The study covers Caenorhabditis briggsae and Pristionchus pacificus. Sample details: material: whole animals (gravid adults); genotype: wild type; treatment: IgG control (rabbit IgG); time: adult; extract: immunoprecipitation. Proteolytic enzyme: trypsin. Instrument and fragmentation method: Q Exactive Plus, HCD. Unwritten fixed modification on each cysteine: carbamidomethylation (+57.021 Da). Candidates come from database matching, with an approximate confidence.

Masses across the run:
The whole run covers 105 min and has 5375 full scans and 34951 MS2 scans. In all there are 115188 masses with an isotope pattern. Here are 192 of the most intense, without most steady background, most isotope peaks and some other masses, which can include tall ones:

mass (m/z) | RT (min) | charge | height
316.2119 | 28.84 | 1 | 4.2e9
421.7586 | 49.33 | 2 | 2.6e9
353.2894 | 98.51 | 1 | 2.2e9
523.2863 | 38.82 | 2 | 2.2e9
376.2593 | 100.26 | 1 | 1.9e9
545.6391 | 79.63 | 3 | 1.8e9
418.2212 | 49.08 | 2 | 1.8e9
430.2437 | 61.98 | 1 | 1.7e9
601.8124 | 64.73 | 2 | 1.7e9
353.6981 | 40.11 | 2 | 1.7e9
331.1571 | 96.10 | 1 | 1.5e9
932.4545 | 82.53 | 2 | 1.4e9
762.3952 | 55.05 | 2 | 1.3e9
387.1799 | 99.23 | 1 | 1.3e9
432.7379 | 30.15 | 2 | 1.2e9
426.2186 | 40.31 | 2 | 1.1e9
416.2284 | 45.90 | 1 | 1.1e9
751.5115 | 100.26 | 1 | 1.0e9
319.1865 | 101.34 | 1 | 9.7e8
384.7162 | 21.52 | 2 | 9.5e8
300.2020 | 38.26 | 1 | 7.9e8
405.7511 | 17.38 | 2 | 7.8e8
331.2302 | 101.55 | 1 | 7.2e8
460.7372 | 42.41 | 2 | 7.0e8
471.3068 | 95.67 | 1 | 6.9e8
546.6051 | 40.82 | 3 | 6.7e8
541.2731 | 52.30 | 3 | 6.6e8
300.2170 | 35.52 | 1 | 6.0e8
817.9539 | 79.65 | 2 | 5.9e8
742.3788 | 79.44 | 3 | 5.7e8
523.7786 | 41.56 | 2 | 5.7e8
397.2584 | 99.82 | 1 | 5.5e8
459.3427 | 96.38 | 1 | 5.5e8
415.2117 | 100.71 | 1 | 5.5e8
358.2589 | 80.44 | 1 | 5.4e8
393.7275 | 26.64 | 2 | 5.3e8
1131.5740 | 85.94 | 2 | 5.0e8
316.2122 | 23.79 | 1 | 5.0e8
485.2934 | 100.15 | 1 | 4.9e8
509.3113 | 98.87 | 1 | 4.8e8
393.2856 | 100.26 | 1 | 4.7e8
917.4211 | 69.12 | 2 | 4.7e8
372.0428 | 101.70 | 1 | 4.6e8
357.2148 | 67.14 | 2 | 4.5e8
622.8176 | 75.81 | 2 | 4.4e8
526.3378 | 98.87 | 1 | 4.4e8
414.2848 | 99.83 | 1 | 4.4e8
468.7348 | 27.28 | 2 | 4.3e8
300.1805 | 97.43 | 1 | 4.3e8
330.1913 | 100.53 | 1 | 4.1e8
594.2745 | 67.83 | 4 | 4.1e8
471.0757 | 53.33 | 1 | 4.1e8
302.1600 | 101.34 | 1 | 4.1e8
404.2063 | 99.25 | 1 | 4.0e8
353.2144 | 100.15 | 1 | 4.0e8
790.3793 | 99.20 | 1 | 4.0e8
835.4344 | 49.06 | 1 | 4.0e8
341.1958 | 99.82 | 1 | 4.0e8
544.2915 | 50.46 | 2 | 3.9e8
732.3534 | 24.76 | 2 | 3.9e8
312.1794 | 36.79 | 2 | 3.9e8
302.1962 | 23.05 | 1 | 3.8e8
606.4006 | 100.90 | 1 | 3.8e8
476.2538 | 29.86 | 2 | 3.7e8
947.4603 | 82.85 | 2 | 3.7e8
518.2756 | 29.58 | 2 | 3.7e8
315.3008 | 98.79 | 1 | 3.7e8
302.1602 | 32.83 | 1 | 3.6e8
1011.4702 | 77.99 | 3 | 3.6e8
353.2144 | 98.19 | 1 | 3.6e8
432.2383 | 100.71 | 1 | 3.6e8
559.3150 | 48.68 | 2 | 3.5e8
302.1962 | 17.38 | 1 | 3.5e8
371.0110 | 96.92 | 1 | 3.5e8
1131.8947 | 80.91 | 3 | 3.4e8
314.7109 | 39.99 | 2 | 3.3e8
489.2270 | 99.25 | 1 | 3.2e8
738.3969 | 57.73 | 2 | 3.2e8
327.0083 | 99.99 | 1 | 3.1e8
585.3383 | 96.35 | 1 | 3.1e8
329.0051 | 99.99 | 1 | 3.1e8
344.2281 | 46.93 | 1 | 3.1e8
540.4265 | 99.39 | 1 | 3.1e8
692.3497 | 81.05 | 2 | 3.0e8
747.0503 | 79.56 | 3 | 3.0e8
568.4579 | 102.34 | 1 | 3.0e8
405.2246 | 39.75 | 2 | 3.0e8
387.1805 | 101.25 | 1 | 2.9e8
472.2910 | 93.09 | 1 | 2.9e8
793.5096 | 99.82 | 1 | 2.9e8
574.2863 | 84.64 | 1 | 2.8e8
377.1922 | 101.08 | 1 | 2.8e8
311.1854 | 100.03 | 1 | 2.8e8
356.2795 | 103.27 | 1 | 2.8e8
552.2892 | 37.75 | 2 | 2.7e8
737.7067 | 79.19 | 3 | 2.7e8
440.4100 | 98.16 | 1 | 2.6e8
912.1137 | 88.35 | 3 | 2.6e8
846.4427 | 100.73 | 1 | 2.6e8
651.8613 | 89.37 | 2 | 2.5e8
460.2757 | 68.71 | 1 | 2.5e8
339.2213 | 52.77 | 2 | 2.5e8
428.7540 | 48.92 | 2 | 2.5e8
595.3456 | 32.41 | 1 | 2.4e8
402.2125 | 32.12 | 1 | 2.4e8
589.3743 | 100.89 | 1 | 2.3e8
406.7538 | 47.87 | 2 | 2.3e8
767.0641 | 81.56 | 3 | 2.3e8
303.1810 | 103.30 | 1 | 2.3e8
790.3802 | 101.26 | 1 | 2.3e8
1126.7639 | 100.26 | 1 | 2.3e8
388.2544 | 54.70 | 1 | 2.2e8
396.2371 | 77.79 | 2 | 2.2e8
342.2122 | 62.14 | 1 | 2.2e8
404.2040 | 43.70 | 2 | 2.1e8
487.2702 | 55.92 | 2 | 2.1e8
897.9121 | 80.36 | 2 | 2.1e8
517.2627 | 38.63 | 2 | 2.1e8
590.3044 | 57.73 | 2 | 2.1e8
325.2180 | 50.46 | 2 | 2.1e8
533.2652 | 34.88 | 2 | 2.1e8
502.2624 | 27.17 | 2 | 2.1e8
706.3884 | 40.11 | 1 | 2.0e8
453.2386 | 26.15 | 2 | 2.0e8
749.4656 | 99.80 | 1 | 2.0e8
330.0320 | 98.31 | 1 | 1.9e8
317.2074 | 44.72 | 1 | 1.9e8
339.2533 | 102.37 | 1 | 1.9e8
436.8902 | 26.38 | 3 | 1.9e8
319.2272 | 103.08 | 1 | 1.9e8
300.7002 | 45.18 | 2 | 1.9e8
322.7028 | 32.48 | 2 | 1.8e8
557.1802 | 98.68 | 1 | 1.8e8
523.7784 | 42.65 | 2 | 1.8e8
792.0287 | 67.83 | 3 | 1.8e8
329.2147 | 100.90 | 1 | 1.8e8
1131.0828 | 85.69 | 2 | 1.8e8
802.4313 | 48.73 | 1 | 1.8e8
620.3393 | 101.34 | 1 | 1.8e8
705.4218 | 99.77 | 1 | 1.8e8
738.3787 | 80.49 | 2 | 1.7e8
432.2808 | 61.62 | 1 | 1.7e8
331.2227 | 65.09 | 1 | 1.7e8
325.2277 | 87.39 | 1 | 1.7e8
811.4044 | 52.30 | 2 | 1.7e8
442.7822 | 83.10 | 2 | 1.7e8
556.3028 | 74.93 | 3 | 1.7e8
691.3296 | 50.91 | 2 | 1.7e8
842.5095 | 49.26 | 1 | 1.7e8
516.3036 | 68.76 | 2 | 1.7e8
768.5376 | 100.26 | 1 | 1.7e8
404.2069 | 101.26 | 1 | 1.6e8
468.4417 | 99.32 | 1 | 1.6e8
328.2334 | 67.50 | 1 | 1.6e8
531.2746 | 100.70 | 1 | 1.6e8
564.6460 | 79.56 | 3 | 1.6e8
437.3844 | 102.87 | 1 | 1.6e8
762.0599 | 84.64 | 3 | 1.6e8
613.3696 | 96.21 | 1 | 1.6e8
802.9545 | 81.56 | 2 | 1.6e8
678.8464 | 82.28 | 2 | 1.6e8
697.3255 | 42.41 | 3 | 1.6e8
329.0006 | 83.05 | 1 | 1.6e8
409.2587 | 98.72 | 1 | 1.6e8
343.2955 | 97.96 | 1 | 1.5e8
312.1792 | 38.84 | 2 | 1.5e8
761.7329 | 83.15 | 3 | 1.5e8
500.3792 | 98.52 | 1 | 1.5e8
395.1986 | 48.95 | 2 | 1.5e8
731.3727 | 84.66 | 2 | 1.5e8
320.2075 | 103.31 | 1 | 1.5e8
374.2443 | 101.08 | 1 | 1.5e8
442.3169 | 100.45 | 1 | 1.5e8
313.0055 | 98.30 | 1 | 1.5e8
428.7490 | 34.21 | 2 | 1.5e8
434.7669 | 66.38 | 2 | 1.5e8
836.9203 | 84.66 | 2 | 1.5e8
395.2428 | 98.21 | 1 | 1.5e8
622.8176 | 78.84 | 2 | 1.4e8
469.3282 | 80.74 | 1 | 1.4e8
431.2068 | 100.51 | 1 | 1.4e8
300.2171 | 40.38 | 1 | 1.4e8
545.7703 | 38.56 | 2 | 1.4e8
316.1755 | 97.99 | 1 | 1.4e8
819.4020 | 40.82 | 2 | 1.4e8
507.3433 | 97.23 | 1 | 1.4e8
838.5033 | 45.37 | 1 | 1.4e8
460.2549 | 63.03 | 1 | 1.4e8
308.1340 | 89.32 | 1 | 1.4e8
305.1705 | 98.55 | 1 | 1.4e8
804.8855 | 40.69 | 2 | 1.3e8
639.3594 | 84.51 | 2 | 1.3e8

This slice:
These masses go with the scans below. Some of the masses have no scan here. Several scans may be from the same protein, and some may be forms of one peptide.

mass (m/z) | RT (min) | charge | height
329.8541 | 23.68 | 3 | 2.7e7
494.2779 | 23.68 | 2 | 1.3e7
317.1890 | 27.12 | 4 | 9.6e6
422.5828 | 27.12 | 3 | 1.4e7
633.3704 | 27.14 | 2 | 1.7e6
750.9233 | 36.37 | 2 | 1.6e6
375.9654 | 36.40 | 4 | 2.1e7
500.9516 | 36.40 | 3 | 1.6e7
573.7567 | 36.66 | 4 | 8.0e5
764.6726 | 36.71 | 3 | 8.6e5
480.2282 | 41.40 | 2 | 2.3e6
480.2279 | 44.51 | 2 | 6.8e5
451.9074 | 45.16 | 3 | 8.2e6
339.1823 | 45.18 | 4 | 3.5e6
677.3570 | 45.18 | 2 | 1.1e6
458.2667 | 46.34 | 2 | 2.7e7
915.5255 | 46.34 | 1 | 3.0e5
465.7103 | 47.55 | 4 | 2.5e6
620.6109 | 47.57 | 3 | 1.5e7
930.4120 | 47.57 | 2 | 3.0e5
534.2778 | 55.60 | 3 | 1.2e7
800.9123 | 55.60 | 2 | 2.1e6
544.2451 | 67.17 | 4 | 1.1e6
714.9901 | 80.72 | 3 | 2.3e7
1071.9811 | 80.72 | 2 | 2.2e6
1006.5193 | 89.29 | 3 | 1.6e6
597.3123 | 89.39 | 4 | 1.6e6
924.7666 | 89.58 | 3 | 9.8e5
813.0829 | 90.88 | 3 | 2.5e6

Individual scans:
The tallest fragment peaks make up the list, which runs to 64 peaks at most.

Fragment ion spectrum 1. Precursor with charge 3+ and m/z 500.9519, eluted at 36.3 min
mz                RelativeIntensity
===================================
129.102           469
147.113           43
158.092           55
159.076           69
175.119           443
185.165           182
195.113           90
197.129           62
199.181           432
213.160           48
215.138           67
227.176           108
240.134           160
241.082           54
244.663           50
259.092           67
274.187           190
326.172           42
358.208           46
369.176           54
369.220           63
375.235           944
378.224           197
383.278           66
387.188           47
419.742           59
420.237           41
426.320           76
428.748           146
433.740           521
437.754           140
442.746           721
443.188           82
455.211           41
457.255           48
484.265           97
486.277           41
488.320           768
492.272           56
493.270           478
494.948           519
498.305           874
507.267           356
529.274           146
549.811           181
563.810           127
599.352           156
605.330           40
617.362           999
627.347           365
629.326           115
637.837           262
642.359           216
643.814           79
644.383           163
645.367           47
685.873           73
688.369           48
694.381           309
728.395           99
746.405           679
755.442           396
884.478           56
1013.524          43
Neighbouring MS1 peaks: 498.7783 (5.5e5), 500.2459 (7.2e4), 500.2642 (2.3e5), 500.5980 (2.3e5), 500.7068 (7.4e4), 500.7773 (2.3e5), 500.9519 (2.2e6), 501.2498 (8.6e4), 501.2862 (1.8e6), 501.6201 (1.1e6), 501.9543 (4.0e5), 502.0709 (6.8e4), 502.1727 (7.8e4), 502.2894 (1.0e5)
Marked peaks: 175.119: y1 +R; 274.187: y2 +V; 375.235: y3 +T; 488.320: y4 +I; 244.663: y4^2+; 617.362: y5 +E; 746.405: y6 +E; 437.754: y7^2+ +K; 637.837: y10^2+ +RDE; 694.381: y11^2+ +I; 227.176: b2 +II; 383.278: b3 +R; 498.305: b4 +D; 627.347: b5 +E; 755.442: b6 +K; 378.224: b6^2+; 884.478: b7 +E; 442.746: b7^2+; 1013.524: b8 +E; 507.267: b8^2+; 563.810: b9^2+ +I; 158.092: y1-17; 358.208: y3-17; 599.352: y5-18; 728.395: y6-18; 428.748: y7-18^2+; 493.270: y8-18^2+; 629.326: y10-17^2+; 685.873: y11-17^2+; 369.220: b6-18^2+; 433.740: b7-18^2+; 605.330: b10-18^2+; 199.181: a2; 494.948: p-18^3+; 197.129: int. IT-18; 215.138: int. IT; 241.082: int. EE-18; 259.092: int. EE; 369.176: int. EKE-18; 387.188: int. EKE; 529.274: int. RDEK
Rank 1: IIRDEKEEITVR [99%]

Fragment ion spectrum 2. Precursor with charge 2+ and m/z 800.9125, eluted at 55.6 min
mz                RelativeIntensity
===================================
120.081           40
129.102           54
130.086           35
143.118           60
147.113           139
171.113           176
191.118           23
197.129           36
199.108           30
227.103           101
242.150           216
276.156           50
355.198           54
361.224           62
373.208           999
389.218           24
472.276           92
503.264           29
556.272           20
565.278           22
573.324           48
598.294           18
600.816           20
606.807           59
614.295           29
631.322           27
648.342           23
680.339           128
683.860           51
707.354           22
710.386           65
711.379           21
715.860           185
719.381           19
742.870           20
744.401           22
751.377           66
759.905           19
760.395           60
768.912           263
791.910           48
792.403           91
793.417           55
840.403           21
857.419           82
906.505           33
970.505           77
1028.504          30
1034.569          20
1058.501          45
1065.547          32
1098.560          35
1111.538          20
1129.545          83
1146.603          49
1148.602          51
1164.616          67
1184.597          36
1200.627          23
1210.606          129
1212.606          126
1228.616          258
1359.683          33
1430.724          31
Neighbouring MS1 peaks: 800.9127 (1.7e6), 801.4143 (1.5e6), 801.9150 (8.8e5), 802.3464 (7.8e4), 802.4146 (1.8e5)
Marked peaks: 147.113: y1 +K; 276.156: y2 +E; 373.208: y3 +P; 472.276: y4 +V; 573.324: y5 +T; 710.386: y6 +H; 857.419: y7 +M[+15.9949]; 970.505: y8 +I; 1098.560: y9 +Q; 1212.606: y10 +N; 606.807: y10^2+; 1359.683: y11 +F; 680.339: y11^2+; 1430.724: y12 +A; 715.860: y12^2+; 751.377: y13^2+ +A; 171.113: b2 +VA; 242.150: b3 +A; 389.218: b4 +F; 503.264: b5 +N; 631.322: b6 +Q; 744.401: b7 +I; 1028.504: b9 +M[+15.9949]H; 1129.545: b10 +T; 565.278: b10^2+; 1228.616: b11 +V; 129.102: y1-18; 130.086: y1-17; 355.198: y3-18; 793.417: y7-64; 906.505: y8-64; 1034.569: y9-64; 1148.602: y10-64; 598.294: y10-17^2+; 648.342: y11-64^2+; 683.860: y12-64^2+; 707.354: y12-17^2+; 719.381: y13-64^2+; 742.870: y13-17^2+; 614.295: b6-17; 1065.547: b10-64; 1111.538: b10-18; 556.272: b10-18^2+; 1164.616: b11-64; 1210.606: b11-18; 143.118: a2; 361.224: a4; 1200.627: a11; 768.912: p-64^2+; 791.910: p-18^2+; 792.403: p-17^2+; 197.129: int. VP; 199.108: int. PE-28; 227.103: int. PE; 120.081: imm. F
Rank 1: VAAFNQIM[+15.9949]HTVPEK [99%]

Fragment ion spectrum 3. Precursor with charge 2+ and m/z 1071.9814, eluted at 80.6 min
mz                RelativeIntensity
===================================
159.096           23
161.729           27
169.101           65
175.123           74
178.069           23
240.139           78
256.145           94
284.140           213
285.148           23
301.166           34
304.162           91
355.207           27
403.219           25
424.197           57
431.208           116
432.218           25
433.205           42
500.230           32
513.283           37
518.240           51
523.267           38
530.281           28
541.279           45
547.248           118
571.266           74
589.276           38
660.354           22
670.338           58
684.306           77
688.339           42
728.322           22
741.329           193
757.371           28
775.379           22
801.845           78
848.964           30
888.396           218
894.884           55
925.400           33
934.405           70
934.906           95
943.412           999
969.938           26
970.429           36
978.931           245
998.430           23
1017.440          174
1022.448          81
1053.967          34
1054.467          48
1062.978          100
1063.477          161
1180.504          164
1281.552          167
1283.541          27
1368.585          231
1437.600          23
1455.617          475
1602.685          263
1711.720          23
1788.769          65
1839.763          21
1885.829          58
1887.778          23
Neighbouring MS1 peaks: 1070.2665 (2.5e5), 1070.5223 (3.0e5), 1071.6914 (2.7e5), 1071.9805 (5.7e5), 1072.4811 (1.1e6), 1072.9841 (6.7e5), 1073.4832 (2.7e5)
Marked peaks: 304.162: y2 +ER; 433.205: y3 +E; 547.248: y4 +N; 684.306: y5 +H; 741.329: y6 +G; 888.396: y7 +F; 1017.440: y8 +E; 1180.504: y9 +Y; 1281.552: y10 +T; 1368.585: y11 +S; 1455.617: y12 +S; 1602.685: y13 +F; 801.845: y13^2+; 1788.769: y14 +W; 894.884: y14^2+; 1885.829: y15 +P; 943.412: y15^2+; 978.931: y16^2+ +A; 1022.448: y17^2+ +S; 541.279: b5; 775.379: b7 +FS; 1437.600: y12-18; 934.405: y15-18^2+; 934.906: y15-17^2+; 523.267: b5-18; 670.338: b6-18; 757.371: b7-18; 513.283: a5; 1062.978: p-18^2+; 1063.477: p-17^2+; 256.145: int. PW-28; 284.140: int. PW; 431.208: int. PWF; 518.240: int. PWFS
Rank 1: VSAPWFSSTYEFGHNEER [98%]

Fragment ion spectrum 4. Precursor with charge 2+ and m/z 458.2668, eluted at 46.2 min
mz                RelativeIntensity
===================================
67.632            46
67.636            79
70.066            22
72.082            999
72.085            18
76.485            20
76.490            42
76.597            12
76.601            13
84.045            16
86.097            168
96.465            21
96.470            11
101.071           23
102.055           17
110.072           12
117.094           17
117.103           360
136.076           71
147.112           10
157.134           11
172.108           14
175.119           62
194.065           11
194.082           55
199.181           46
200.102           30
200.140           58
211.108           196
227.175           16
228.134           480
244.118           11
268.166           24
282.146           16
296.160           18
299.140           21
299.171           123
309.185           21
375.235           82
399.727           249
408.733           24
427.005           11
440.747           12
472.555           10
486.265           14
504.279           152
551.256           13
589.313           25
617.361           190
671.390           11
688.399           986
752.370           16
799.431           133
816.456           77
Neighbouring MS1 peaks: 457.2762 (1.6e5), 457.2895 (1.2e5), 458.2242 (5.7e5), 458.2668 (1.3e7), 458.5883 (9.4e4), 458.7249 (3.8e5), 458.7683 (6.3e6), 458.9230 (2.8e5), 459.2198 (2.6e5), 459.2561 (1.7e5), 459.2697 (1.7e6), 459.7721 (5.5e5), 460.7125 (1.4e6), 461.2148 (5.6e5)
Marked peaks: 175.119: y1 +R; 375.235: y3 +SL; 504.279: y4 +E; 617.361: y5 +I; 309.185: y5^2+; 688.399: y6 +A; 816.456: y7 +Q; 408.733: y7^2+; 228.134: b2 +VQ; 299.171: b3 +A; 486.265: y4-18; 799.431: y7-17; 399.727: y7-18^2+; 211.108: b2-17; 282.146: b3-17; 200.140: a2; 172.108: int. QA-28; 200.102: int. QA; 72.082: imm. V; 84.045: imm. E-18; 86.097: imm. L/I; 101.071: imm. Q; 102.055: imm. E
Rank 1: VQAIESLR [90%]

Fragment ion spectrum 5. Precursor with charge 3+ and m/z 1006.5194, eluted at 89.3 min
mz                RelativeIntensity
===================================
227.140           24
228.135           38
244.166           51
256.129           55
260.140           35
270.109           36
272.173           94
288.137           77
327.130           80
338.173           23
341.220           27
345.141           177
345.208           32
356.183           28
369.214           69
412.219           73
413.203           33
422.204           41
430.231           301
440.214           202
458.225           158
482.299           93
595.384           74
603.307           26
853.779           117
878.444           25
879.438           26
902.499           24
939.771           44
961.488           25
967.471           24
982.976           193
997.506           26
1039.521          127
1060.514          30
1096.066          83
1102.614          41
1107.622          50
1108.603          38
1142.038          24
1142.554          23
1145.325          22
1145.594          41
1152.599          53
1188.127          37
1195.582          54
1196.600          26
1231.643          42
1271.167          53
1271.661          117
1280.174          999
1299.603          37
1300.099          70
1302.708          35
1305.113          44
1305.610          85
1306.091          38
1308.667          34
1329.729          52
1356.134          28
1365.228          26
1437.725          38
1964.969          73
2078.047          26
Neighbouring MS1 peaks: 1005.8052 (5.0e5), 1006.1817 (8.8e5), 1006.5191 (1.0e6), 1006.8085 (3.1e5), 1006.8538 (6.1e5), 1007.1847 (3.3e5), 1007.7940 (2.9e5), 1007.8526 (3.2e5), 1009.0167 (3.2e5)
Marked peaks: 244.166: y2 +PK; 345.208: y3 +T; 603.307: y5 +EE; 961.488: y8 +EKT; 1195.582: y10 +SF; 1308.667: y11 +I; 1437.725: y12 +E; 1964.969: y17; 982.976: y17^2+; 2078.047: y18 +I; 1039.521: y18^2+; 1096.066: y19^2+ +L; 1152.599: y20^2+ +L; 1188.127: y21^2+ +A; 1231.643: y22^2+ +S; 1280.174: y23^2+ +P; 1365.228: y25^2+ +GI; 345.141: b4; 458.225: b5 +I; 227.140: y2-17; 1271.167: y23-18^2+; 1271.661: y23-17^2+; 270.109: b3-18; 327.130: b4-18; 440.214: b5-18; 430.231: a5; 228.135: int. NL; 256.129: int. PSA; 369.214: int. IPSA; 482.299: int. PSALL; 595.384: int. PSALLI
Rank 1: GTEGIPSALLIGENNLEISFEKTEETPK selected as M+1 [99%]

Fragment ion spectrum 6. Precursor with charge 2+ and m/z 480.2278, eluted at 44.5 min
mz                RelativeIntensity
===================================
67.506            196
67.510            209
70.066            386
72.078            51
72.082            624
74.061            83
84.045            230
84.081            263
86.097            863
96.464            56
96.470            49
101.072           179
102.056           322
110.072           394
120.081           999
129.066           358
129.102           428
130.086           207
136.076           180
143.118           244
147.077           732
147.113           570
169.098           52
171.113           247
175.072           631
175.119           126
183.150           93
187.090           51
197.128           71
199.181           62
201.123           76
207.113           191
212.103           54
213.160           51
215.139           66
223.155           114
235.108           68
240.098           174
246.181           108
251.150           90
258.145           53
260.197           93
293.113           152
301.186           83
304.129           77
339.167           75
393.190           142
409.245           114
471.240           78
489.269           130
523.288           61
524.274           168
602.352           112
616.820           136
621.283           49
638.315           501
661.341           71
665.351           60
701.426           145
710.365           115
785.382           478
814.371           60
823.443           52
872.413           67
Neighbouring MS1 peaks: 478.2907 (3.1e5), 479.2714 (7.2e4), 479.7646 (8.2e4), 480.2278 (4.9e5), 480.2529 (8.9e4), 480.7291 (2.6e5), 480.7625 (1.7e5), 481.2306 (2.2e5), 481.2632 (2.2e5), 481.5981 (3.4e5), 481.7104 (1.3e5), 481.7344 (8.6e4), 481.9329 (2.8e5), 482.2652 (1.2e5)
Marked peaks: 147.113: y1 +K; 246.181: y2 +V; 409.245: y3 +Y; 524.274: y4 +N[+0.9840]; 638.315: y5 +N; 785.382: y6 +F; 393.190: y6^2+; 872.413: y7 +S; 175.072: b2 +SS; 129.102: y1-18; 130.086: y1-17; 621.283: y5-17; 304.129: b3-18; 147.077: a2; 207.113: int. SF-28; 235.108: int. SF; 72.082: imm. V; 84.081: imm. K-17; 120.081: imm. F; 136.076: imm. Y
Rank 1: SSFNN[+0.9840]YVK [60%]; or SSFN[+0.9840]NYVK [35%]
The peaks do not settle the modification site.

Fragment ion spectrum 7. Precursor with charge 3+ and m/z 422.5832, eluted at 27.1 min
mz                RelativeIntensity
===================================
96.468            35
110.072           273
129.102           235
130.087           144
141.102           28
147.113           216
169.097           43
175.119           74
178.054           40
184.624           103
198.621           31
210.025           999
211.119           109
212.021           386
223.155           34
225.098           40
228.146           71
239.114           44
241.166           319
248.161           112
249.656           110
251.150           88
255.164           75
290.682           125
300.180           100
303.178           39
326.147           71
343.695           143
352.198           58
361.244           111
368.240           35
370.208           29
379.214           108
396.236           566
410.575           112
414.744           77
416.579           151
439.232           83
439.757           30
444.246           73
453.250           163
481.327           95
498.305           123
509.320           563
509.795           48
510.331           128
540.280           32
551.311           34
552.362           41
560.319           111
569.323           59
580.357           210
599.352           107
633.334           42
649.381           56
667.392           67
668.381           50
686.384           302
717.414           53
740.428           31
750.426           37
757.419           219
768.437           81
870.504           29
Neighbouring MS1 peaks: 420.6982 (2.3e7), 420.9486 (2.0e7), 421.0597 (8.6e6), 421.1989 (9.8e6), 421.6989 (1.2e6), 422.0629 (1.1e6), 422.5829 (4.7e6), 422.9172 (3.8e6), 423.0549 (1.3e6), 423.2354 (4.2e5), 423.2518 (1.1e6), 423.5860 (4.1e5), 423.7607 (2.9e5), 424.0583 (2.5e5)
Marked peaks: 147.113: y1 +K; 248.161: y2 +T; 361.244: y3 +I; 498.305: y4 +H; 249.656: y4^2+; 599.352: y5 +T; 300.180: y5^2+; 686.384: y6 +S; 343.695: y6^2+; 757.419: y7 +A; 379.214: y7^2+; 870.504: y8 +L; 228.146: b2 +AR; 396.236: b4 +PA; 198.621: b4^2+; 509.320: b5 +L; 255.164: b5^2+; 580.357: b6 +A; 290.682: b6^2+; 667.392: b7 +S; 768.437: b8 +T; 453.250: b9^2+ +H; 509.795: b10^2+ +I; 560.319: b11^2+ +T; 129.102: y1-18; 130.087: y1-17; 370.208: y7-18^2+; 211.119: b2-17; 649.381: b7-18; 750.426: b8-18; 444.246: b9-18^2+; 551.311: b11-18^2+; 368.240: a4; 481.327: a5; 552.362: a6; 416.579: p-18^3+; 141.102: int. PA-28; 169.097: int. PA; 223.155: int. HI-28; 239.114: int. TH; 251.150: int. HI; 326.147: int. STH; 352.198: int. THI; 439.232: int. STHI; 110.072: imm. H
Rank 1: ARPALASTHITK [99%]

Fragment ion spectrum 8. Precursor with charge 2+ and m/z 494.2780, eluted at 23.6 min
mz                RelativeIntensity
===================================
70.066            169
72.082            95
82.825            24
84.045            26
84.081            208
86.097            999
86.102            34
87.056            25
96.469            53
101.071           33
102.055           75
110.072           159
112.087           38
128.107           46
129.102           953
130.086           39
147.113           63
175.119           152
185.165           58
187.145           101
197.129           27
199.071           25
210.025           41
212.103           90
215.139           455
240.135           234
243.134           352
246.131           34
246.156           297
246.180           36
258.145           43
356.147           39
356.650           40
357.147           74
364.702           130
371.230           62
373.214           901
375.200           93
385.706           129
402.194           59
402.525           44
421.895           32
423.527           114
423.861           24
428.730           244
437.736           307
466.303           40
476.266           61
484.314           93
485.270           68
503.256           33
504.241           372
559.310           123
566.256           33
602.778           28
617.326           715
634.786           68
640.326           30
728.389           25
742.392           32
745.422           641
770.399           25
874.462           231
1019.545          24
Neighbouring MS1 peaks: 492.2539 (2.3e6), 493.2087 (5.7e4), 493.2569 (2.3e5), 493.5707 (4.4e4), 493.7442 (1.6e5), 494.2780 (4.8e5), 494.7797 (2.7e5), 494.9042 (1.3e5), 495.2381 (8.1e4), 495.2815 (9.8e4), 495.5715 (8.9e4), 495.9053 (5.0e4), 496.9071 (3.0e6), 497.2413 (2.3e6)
Marked peaks: 175.119: y1 +R; 246.156: y2 +A; 375.200: y3 +E; 504.241: y4 +E; 617.326: y5 +L; 745.422: y6 +K; 373.214: y6^2+; 874.462: y7 +E; 437.736: y7^2+; 243.134: b2 +IE; 371.230: b3 +K; 484.314: b4 +L; 742.392: b6 +EE; 728.389: y6-17; 364.702: y6-17^2+; 428.730: y7-18^2+; 466.303: b4-18; 215.139: a2; 485.270: p-18^2+; 240.135: int. EK-18; 258.145: int. EK; 84.045: imm. E-18; 84.081: imm. K-17; 86.097: imm. L/I; 102.055: imm. E; 112.087: imm. R-17
Rank 1: IEKLEEAR [98%]

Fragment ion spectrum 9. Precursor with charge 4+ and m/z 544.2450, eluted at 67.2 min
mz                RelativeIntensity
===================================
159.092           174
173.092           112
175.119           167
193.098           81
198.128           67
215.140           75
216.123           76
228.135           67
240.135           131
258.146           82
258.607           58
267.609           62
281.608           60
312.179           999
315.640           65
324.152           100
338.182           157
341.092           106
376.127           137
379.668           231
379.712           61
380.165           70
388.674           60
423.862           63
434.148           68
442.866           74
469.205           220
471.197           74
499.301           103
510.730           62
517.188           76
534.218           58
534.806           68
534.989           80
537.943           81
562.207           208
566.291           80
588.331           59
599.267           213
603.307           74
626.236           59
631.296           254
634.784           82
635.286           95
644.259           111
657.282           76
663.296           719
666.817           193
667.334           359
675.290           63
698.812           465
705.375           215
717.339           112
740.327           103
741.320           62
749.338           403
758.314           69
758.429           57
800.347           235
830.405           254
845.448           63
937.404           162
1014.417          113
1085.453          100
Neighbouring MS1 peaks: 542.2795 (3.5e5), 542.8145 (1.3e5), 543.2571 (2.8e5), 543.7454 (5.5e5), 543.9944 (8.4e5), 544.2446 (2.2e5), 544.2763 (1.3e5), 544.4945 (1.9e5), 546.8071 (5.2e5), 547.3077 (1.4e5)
Marked peaks: 175.119: y1 +R; 312.179: y2 +H; 644.259: y5 +CGD; 800.347: y7 +GV; 937.404: y8 +H; 469.205: y8^2+; 599.267: y10^2+ +LM[+15.9949]; 634.784: y11^2+ +A; 663.296: y12^2+ +G; 698.812: y13^2+ +A; 749.338: y14^2+ +T; 376.127: b3 +QSC; 562.207: b4 +W; 675.290: b5 +L; 631.296: y12-64^2+; 666.817: y13-64^2+; 717.339: y14-64^2+; 740.327: y14-18^2+; 657.282: b5-18; 173.092: int. TA; 215.140: int. LT; 434.148: int. SCW; 159.092: imm. W; 635.286: y11^2+ M+1
Rank 1: QSCWLTAGALM[+15.9949]HGVCGDHR selected as M+2 [99%]

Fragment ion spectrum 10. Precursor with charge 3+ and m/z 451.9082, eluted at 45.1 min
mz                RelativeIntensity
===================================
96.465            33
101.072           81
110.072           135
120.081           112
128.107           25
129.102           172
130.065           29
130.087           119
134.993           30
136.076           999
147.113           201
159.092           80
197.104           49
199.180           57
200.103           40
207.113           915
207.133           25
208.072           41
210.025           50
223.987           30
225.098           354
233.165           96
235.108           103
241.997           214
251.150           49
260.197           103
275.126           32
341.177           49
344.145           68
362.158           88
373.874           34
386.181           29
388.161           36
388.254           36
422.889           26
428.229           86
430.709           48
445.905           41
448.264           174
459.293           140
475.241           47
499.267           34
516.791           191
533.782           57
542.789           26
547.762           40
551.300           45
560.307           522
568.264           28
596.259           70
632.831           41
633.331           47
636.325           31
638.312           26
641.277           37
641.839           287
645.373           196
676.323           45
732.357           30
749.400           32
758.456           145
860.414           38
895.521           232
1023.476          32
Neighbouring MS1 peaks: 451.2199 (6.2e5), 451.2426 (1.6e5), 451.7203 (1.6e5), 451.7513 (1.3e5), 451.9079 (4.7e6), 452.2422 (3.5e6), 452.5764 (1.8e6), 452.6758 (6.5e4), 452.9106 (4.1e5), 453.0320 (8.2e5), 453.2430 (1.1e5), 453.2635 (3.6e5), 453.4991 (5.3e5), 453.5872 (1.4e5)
Marked peaks: 147.113: y1 +K; 260.197: y2 +I; 388.254: y3 +Q; 459.293: y4 +A; 645.373: y5 +W; 758.456: y6 +L; 895.521: y7 +H; 448.264: y7^2+; 516.791: y8^2+ +H; 560.307: y9^2+ +S; 373.874: y9^3+; 641.839: y10^2+ +Y; 428.229: y10^3+; 235.108: b2 +AY; 596.259: b5 +SHH; 547.762: b9^2+; 129.102: y1-18; 130.087: y1-17; 551.300: y9-18^2+; 632.831: y10-18^2+; 633.331: y10-17^2+; 207.113: a2; 568.264: a5; 445.905: p-18^3+; 197.104: int. SH-28; 200.103: int. AQ; 225.098: int. SH; 251.150: int. HL; 275.126: int. HH; 344.145: int. SHH-18; 362.158: int. SHH; 386.181: int. WAQ; 388.161: int. YSH; 475.241: int. SHHL; 499.267: int. LWAQ; 101.072: imm. Q; 110.072: imm. H; 136.076: imm. Y; 159.092: imm. W
Rank 1: AYSHHLWAQIK [99%]

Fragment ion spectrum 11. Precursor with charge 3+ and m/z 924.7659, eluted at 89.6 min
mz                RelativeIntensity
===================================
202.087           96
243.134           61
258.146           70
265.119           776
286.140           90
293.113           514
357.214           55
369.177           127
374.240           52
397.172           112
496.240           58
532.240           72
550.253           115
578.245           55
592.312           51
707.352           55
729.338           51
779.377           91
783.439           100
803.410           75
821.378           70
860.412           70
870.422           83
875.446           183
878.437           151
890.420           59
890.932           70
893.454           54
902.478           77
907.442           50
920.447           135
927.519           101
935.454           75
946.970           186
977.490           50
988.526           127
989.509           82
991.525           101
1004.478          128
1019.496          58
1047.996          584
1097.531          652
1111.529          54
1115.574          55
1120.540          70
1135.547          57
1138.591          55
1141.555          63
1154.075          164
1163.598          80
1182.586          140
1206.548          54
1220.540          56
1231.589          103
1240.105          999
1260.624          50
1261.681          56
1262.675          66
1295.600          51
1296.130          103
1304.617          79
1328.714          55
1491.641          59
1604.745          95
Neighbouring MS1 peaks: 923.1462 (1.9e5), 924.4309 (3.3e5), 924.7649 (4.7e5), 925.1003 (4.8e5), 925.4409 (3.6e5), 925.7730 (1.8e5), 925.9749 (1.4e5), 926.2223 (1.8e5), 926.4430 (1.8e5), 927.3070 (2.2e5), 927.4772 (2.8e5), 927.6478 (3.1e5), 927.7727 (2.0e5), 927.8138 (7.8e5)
Marked peaks: 374.240: y3 +NIK; 592.312: y5 +SM; 875.446: y7 +PW; 988.526: y8 +L; 890.420: y14^2+; 946.970: y15^2+ +I; 1004.478: y16^2+ +D; 1047.996: y17^2+ +S; 1097.531: y18^2+ +V; 1154.075: y19^2+ +I; 1182.586: y20^2+ +G; 1240.105: y21^2+ +N[+0.9840]; 1304.617: y22^2+ +E; 293.113: b2 +YE; 578.245: b5 +N[+0.9840]GI; 357.214: y3-17; 1231.589: y21-17^2+; 1295.600: y22-18^2+; 265.119: a2; 550.253: a5; 243.134: int. IE; 286.140: int. N[+0.9840]GI; 729.338: int. PWSMNI
Rank 1: YEN[+0.9840]GIVSDIEFDREDLPWSMNIK selected as M+1 [90%]

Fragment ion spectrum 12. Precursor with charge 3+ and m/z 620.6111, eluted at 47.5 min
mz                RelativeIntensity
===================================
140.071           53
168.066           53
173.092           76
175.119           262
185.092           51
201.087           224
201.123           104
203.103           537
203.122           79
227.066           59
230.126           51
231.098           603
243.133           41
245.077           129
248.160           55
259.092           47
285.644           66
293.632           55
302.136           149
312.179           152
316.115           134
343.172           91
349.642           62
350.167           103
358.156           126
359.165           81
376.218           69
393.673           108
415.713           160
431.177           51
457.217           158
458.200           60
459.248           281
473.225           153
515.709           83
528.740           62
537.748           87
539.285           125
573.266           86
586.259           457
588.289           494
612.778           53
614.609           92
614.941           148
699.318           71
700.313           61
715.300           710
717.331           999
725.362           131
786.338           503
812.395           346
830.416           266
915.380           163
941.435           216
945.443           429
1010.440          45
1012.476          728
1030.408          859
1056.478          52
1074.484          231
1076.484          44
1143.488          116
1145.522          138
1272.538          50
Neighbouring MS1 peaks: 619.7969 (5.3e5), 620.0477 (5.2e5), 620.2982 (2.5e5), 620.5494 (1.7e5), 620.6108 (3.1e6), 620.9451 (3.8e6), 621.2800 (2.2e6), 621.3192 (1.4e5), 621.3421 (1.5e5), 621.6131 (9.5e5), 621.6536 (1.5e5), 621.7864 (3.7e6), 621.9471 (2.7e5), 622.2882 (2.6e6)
Marked peaks: 175.119: y1 +R; 312.179: y2 +H; 459.248: y3 +F; 230.126: y3^2+; 588.289: y4 +E; 717.331: y5 +E; 830.416: y6 +I; 415.713: y6^2+; 945.443: y7 +D; 473.225: y7^2+; 1074.484: y8 +E; 537.748: y8^2+; 1145.522: y9 +A; 573.266: y9^2+; 343.172: b3 +RAD; 457.217: b4 +N; 586.259: b5 +E; 293.632: b5^2+; 715.300: b6 +E; 358.156: b6^2+; 786.338: b7 +A; 393.673: b7^2+; 915.380: b8 +E; 458.200: b8^2+; 1030.408: b9 +D; 515.709: b9^2+; 1143.488: b10 +I; 1272.538: b11 +E; 285.644: y4-18^2+; 699.318: y5-18; 700.313: y5-17; 350.167: y5-18^2+; 1056.478: y8-18; 528.740: y8-18^2+; 349.642: b6-17^2+; 614.609: p-18^3+; 614.941: p-17^3+; 173.092: int. EA-28; 201.087: int. EA; 227.066: int. ED-18; 231.098: int. EE-28; 243.133: int. IE; 245.077: int. ED; 259.092: int. EE; 316.115: int. AED
Rank 1: RADNEEAEDIEEFHR [99%]

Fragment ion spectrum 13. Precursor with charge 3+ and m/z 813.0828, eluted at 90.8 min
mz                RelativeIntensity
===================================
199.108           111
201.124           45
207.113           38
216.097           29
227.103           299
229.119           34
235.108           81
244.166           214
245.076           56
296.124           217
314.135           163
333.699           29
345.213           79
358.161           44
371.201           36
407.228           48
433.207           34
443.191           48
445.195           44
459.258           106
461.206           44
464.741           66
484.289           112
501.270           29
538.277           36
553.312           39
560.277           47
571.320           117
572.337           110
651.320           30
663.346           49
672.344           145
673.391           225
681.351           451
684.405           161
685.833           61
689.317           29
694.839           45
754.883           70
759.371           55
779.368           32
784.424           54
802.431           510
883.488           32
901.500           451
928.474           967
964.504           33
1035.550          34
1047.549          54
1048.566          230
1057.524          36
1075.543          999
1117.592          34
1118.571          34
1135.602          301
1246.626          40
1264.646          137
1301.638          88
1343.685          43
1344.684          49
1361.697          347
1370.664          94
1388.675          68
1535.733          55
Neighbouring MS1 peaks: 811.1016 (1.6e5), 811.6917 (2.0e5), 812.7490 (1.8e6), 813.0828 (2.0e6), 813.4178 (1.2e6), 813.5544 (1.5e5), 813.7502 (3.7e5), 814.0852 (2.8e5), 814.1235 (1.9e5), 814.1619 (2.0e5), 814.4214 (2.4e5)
Marked peaks: 244.166: y2 +PK; 345.213: y3 +T; 459.258: y4 +N; 572.337: y5 +I; 673.391: y6 +T; 802.431: y7 +E; 901.500: y8 +V; 1048.566: y9 +F; 1135.602: y10 +S; 1264.646: y11 +E; 1361.697: y12 +P; 681.351: y12^2+; 754.883: y13^2+ +F; 371.201: b3 +RDV; 484.289: b4 +L; 571.320: b5 +S; 684.405: b6 +L; 407.228: b7^2+ +E; 928.474: b8 +D; 464.741: b8^2+; 1075.543: b9 +F; 538.277: b9^2+; 1301.638: b11 +PE; 651.320: b11^2+; 1388.675: b12 +S; 694.839: b12^2+; 1535.733: b13 +F; 784.424: y7-18; 883.488: y8-18; 1117.592: y10-18; 1118.571: y10-17; 1246.626: y11-18; 1343.685: y12-18; 672.344: y12-18^2+; 553.312: b5-18; 333.699: b6-18^2+; 1057.524: b9-18; 1370.664: b12-18; 685.833: b12-18^2+; 759.371: b13-18^2+; 1047.549: a9; 199.108: int. TP; 201.124: int. LS; 207.113: int. SF-28; 216.097: int. NT; 227.103: int. PE; 229.119: int. VE; 235.108: int. SF; 245.076: int. ED; 296.124: int. PES-18; 314.135: int. PES; 358.161: int. LED; 445.195: int. SLED; 461.206: int. FPES; 689.317: int. PESFVE; 1344.684: y12-18 M+1
Rank 1: RDVLSLEDFPESFVETINTPK selected as M+1 [99%]

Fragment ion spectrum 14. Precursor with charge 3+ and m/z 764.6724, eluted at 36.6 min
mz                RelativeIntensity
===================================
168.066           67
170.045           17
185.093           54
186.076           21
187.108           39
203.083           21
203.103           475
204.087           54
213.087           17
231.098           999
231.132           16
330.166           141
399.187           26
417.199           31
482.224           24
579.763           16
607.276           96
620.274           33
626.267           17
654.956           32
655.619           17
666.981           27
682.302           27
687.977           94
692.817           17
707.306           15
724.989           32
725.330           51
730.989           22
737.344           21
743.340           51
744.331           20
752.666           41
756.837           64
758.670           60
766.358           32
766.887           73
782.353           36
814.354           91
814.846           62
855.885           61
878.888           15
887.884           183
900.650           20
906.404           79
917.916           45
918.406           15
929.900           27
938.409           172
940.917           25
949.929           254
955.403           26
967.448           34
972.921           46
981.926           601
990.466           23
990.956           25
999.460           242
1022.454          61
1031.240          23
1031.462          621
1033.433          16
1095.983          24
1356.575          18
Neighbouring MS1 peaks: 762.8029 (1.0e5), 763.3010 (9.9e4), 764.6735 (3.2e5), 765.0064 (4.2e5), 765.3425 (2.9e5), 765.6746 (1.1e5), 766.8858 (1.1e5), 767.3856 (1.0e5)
Marked peaks: 607.276: y5; 756.837: y12^2+; 814.354: y13^2+ +D; 887.884: y14^2+ +F; 938.409: y15^2+ +T; 981.926: y16^2+ +S; 654.956: y16^3+; 1031.462: y17^2+ +V; 687.977: y17^3+; 1095.983: y18^2+ +E; 730.989: y18^3+; 231.098: b2 +TE; 330.166: b3 +V; 417.199: b4 +S; 782.353: y13-64^2+; 855.885: y14-64^2+; 878.888: y14-18^2+; 929.900: y15-17^2+; 949.929: y16-64^2+; 972.921: y16-18^2+; 999.460: y17-64^2+; 1022.454: y17-18^2+; 213.087: b2-18; 399.187: b4-18; 203.103: a2; 743.340: p-64^3+; 758.670: p-18^3+; 185.093: int. PS; 187.108: int. VS
Rank 1: TEVSTFDEESRM[+15.9949]EKPSM[+15.9949]EK [90%]

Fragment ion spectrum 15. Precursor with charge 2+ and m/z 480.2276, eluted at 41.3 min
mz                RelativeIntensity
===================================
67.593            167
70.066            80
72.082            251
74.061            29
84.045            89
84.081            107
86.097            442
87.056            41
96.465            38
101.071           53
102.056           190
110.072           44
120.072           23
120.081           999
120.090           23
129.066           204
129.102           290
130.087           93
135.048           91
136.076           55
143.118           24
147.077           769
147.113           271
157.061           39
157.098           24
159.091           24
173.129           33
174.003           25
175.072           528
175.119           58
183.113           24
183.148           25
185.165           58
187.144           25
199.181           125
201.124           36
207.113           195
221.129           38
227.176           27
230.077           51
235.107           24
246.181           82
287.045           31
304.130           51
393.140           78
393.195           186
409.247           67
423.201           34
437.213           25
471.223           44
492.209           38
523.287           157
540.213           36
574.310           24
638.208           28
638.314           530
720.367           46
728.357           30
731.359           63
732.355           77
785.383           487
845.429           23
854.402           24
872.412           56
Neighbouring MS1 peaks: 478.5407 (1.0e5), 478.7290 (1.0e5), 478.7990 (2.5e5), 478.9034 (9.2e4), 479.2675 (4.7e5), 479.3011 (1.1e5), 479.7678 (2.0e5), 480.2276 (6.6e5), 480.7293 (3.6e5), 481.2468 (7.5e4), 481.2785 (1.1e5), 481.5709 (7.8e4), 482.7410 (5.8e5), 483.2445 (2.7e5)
Marked peaks: 147.113: y1 +K; 246.181: y2 +V; 409.247: y3 +Y; 523.287: y4 +N; 638.314: y5 +N[+0.9840]; 785.383: y6 +F; 393.195: y6^2+; 872.412: y7 +S; 175.072: b2 +SS; 129.102: y1-18; 130.087: y1-17; 854.402: y7-18; 157.061: b2-18; 304.130: b3-18; 147.077: a2; 471.223: p-18^2+; 207.113: int. SF-28; 230.077: int. N[+0.9840]N; 235.107: int. SF; 393.140: int. N[+0.9840]NY; 492.209: int. N[+0.9840]NYV; 540.213: int. FN[+0.9840]NY; 72.082: imm. V; 84.081: imm. K-17; 87.056: imm. N; 120.081: imm. F; 136.076: imm. Y
Rank 1: SSFN[+0.9840]NYVK [98%]

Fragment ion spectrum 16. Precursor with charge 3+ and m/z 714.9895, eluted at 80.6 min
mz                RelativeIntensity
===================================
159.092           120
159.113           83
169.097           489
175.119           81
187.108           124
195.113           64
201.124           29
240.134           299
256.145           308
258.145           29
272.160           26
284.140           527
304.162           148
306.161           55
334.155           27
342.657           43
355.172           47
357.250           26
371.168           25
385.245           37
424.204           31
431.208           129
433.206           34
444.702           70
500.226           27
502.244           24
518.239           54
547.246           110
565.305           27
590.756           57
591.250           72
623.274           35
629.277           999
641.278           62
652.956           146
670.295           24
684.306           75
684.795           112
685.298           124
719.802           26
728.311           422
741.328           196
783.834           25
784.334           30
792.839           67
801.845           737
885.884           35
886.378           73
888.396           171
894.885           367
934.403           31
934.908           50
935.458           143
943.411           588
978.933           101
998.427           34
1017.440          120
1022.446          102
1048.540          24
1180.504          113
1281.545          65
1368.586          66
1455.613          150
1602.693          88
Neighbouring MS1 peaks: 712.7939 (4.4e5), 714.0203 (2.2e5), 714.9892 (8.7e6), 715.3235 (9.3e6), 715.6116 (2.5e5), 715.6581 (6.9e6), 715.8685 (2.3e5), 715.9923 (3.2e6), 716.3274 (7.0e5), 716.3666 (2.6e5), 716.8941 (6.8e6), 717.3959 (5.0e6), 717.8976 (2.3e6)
Same neutral mass as scan 3, in a different charge state and at about the same time. Recurring here: scan 3's y11, y12, y13, y13^2+, y14^2+, y15^2+, y16^2+ and y17^2+.
Marked peaks: 175.119: y1 +R; 304.162: y2 +E; 433.206: y3 +E; 547.246: y4 +N; 684.306: y5 +H; 342.657: y5^2+; 741.328: y6 +G; 371.168: y6^2+; 888.396: y7 +F; 444.702: y7^2+; 1017.440: y8 +E; 1180.504: y9 +Y; 590.756: y9^2+; 1281.545: y10 +T; 641.278: y10^2+; 1368.586: y11 +S; 684.795: y11^2+; 1455.613: y12 +S; 728.311: y12^2+; 1602.693: y13 +F; 801.845: y13^2+; 894.885: y14^2+ +W; 943.411: y15^2+ +P; 629.277: y15^3+; 978.933: y16^2+ +A; 652.956: y16^3+; 1022.446: y17^2+ +S; 187.108: b2 +VS; 258.145: b3 +A; 719.802: y12-17^2+; 792.839: y13-18^2+; 885.884: y14-18^2+; 886.378: y14-17^2+; 934.403: y15-18^2+; 169.097: b2-18; 240.134: b3-18; 159.113: a2; 256.145: int. PW-28; 284.140: int. PW; 306.161: int. WF-28; 334.155: int. WF; 431.208: int. PWF; 502.244: int. APWF; 518.239: int. PWFS; 159.092: imm. W; 685.298: y11^2+ M+1; 934.908: y15-18^2+ M+1
Rank 1: VSAPWFSSTYEFGHNEER [99%]

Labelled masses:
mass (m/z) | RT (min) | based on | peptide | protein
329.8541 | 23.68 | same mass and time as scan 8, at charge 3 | IEKLEEAR | a variant or close relative of Vit-6 (A0A2A6BXK3)
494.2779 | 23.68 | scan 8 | IEKLEEAR | a variant or close relative of Vit-6 (A0A2A6BXK3)
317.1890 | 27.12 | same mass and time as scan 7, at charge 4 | ARPALASTHITK | a variant or close relative of Vit-6 (A0A2A6BXK3)
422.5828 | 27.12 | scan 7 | ARPALASTHITK | a variant or close relative of Vit-6 (A0A2A6BXK3)
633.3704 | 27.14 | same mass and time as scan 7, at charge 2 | ARPALASTHITK | a variant or close relative of Vit-6 (A0A2A6BXK3)
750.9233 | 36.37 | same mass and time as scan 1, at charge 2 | IIRDEKEEITVR | a variant or close relative of Vit-6 (A0A2A6BXK3)
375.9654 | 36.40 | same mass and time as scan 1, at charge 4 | IIRDEKEEITVR | a variant or close relative of Vit-6 (A0A2A6BXK3)
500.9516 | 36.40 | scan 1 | IIRDEKEEITVR | a variant or close relative of Vit-6 (A0A2A6BXK3)
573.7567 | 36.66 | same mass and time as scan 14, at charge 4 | TEVSTFDEESRM[+15.9949]EKPSM[+15.9949]EK | a variant or close relative of Vit-6 (A0A2A6BXK3)
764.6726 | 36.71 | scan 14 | TEVSTFDEESRM[+15.9949]EKPSM[+15.9949]EK | a variant or close relative of Vit-6 (A0A2A6BXK3)
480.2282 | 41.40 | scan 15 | SSFN[+0.9840]NYVK | a variant or close relative of Vit-6 (A0A2A6BXK3)
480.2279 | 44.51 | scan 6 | SSFNN[+0.9840]YVK (site uncertain) | a variant or close relative of Vit-6 (A0A2A6BXK3)
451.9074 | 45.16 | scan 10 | AYSHHLWAQIK | a variant or close relative of Vit-6 (A0A2A6BXK3)
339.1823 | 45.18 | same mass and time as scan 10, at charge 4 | AYSHHLWAQIK | a variant or close relative of Vit-6 (A0A2A6BXK3)
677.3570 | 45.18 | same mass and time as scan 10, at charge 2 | AYSHHLWAQIK | a variant or close relative of Vit-6 (A0A2A6BXK3)
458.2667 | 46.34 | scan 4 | VQAIESLR | a variant or close relative of Vit-6 (A0A2A6BXK3)
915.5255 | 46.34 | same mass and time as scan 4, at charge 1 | VQAIESLR | a variant or close relative of Vit-6 (A0A2A6BXK3)
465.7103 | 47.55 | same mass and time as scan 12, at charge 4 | RADNEEAEDIEEFHR | a variant or close relative of Vit-6 (A0A2A6BXK3)
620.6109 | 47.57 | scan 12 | RADNEEAEDIEEFHR | a variant or close relative of Vit-6 (A0A2A6BXK3)
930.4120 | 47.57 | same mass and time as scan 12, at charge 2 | RADNEEAEDIEEFHR | a variant or close relative of Vit-6 (A0A2A6BXK3)
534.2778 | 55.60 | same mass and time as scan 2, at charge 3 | VAAFNQIM[+15.9949]HTVPEK | a variant or close relative of Vit-6 (A0A2A6BXK3)
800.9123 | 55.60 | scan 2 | VAAFNQIM[+15.9949]HTVPEK | a variant or close relative of Vit-6 (A0A2A6BXK3)
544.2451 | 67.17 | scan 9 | QSCWLTAGALM[+15.9949]HGVCGDHR selected as M+2 | a variant or close relative of Vit-6 (A0A2A6BXK3)
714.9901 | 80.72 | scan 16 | VSAPWFSSTYEFGHNEER | a variant or close relative of Vit-6 (A0A2A6BXK3)
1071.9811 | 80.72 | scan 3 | VSAPWFSSTYEFGHNEER | a variant or close relative of Vit-6 (A0A2A6BXK3)
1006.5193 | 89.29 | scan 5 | GTEGIPSALLIGENNLEISFEKTEETPK selected as M+1 | a variant or close relative of Vit-6 (A0A2A6BXK3)
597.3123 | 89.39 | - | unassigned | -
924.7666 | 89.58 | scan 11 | YEN[+0.9840]GIVSDIEFDREDLPWSMNIK selected as M+1 | a variant or close relative of Vit-6 (A0A2A6BXK3)
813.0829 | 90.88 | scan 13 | RDVLSLEDFPESFVETINTPK selected as M+1 | a variant or close relative of Vit-6 (A0A2A6BXK3)

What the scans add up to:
- Scans 1, 2, 3, 4, 5, 6, 7, 8, 9, 10, 11, 12, 13, 14, 15 and 16: 14 peptides of Vit-6 (WBGene00278499, A0A2A6BXK3, Pristionchus pacificus) or of its close relatives.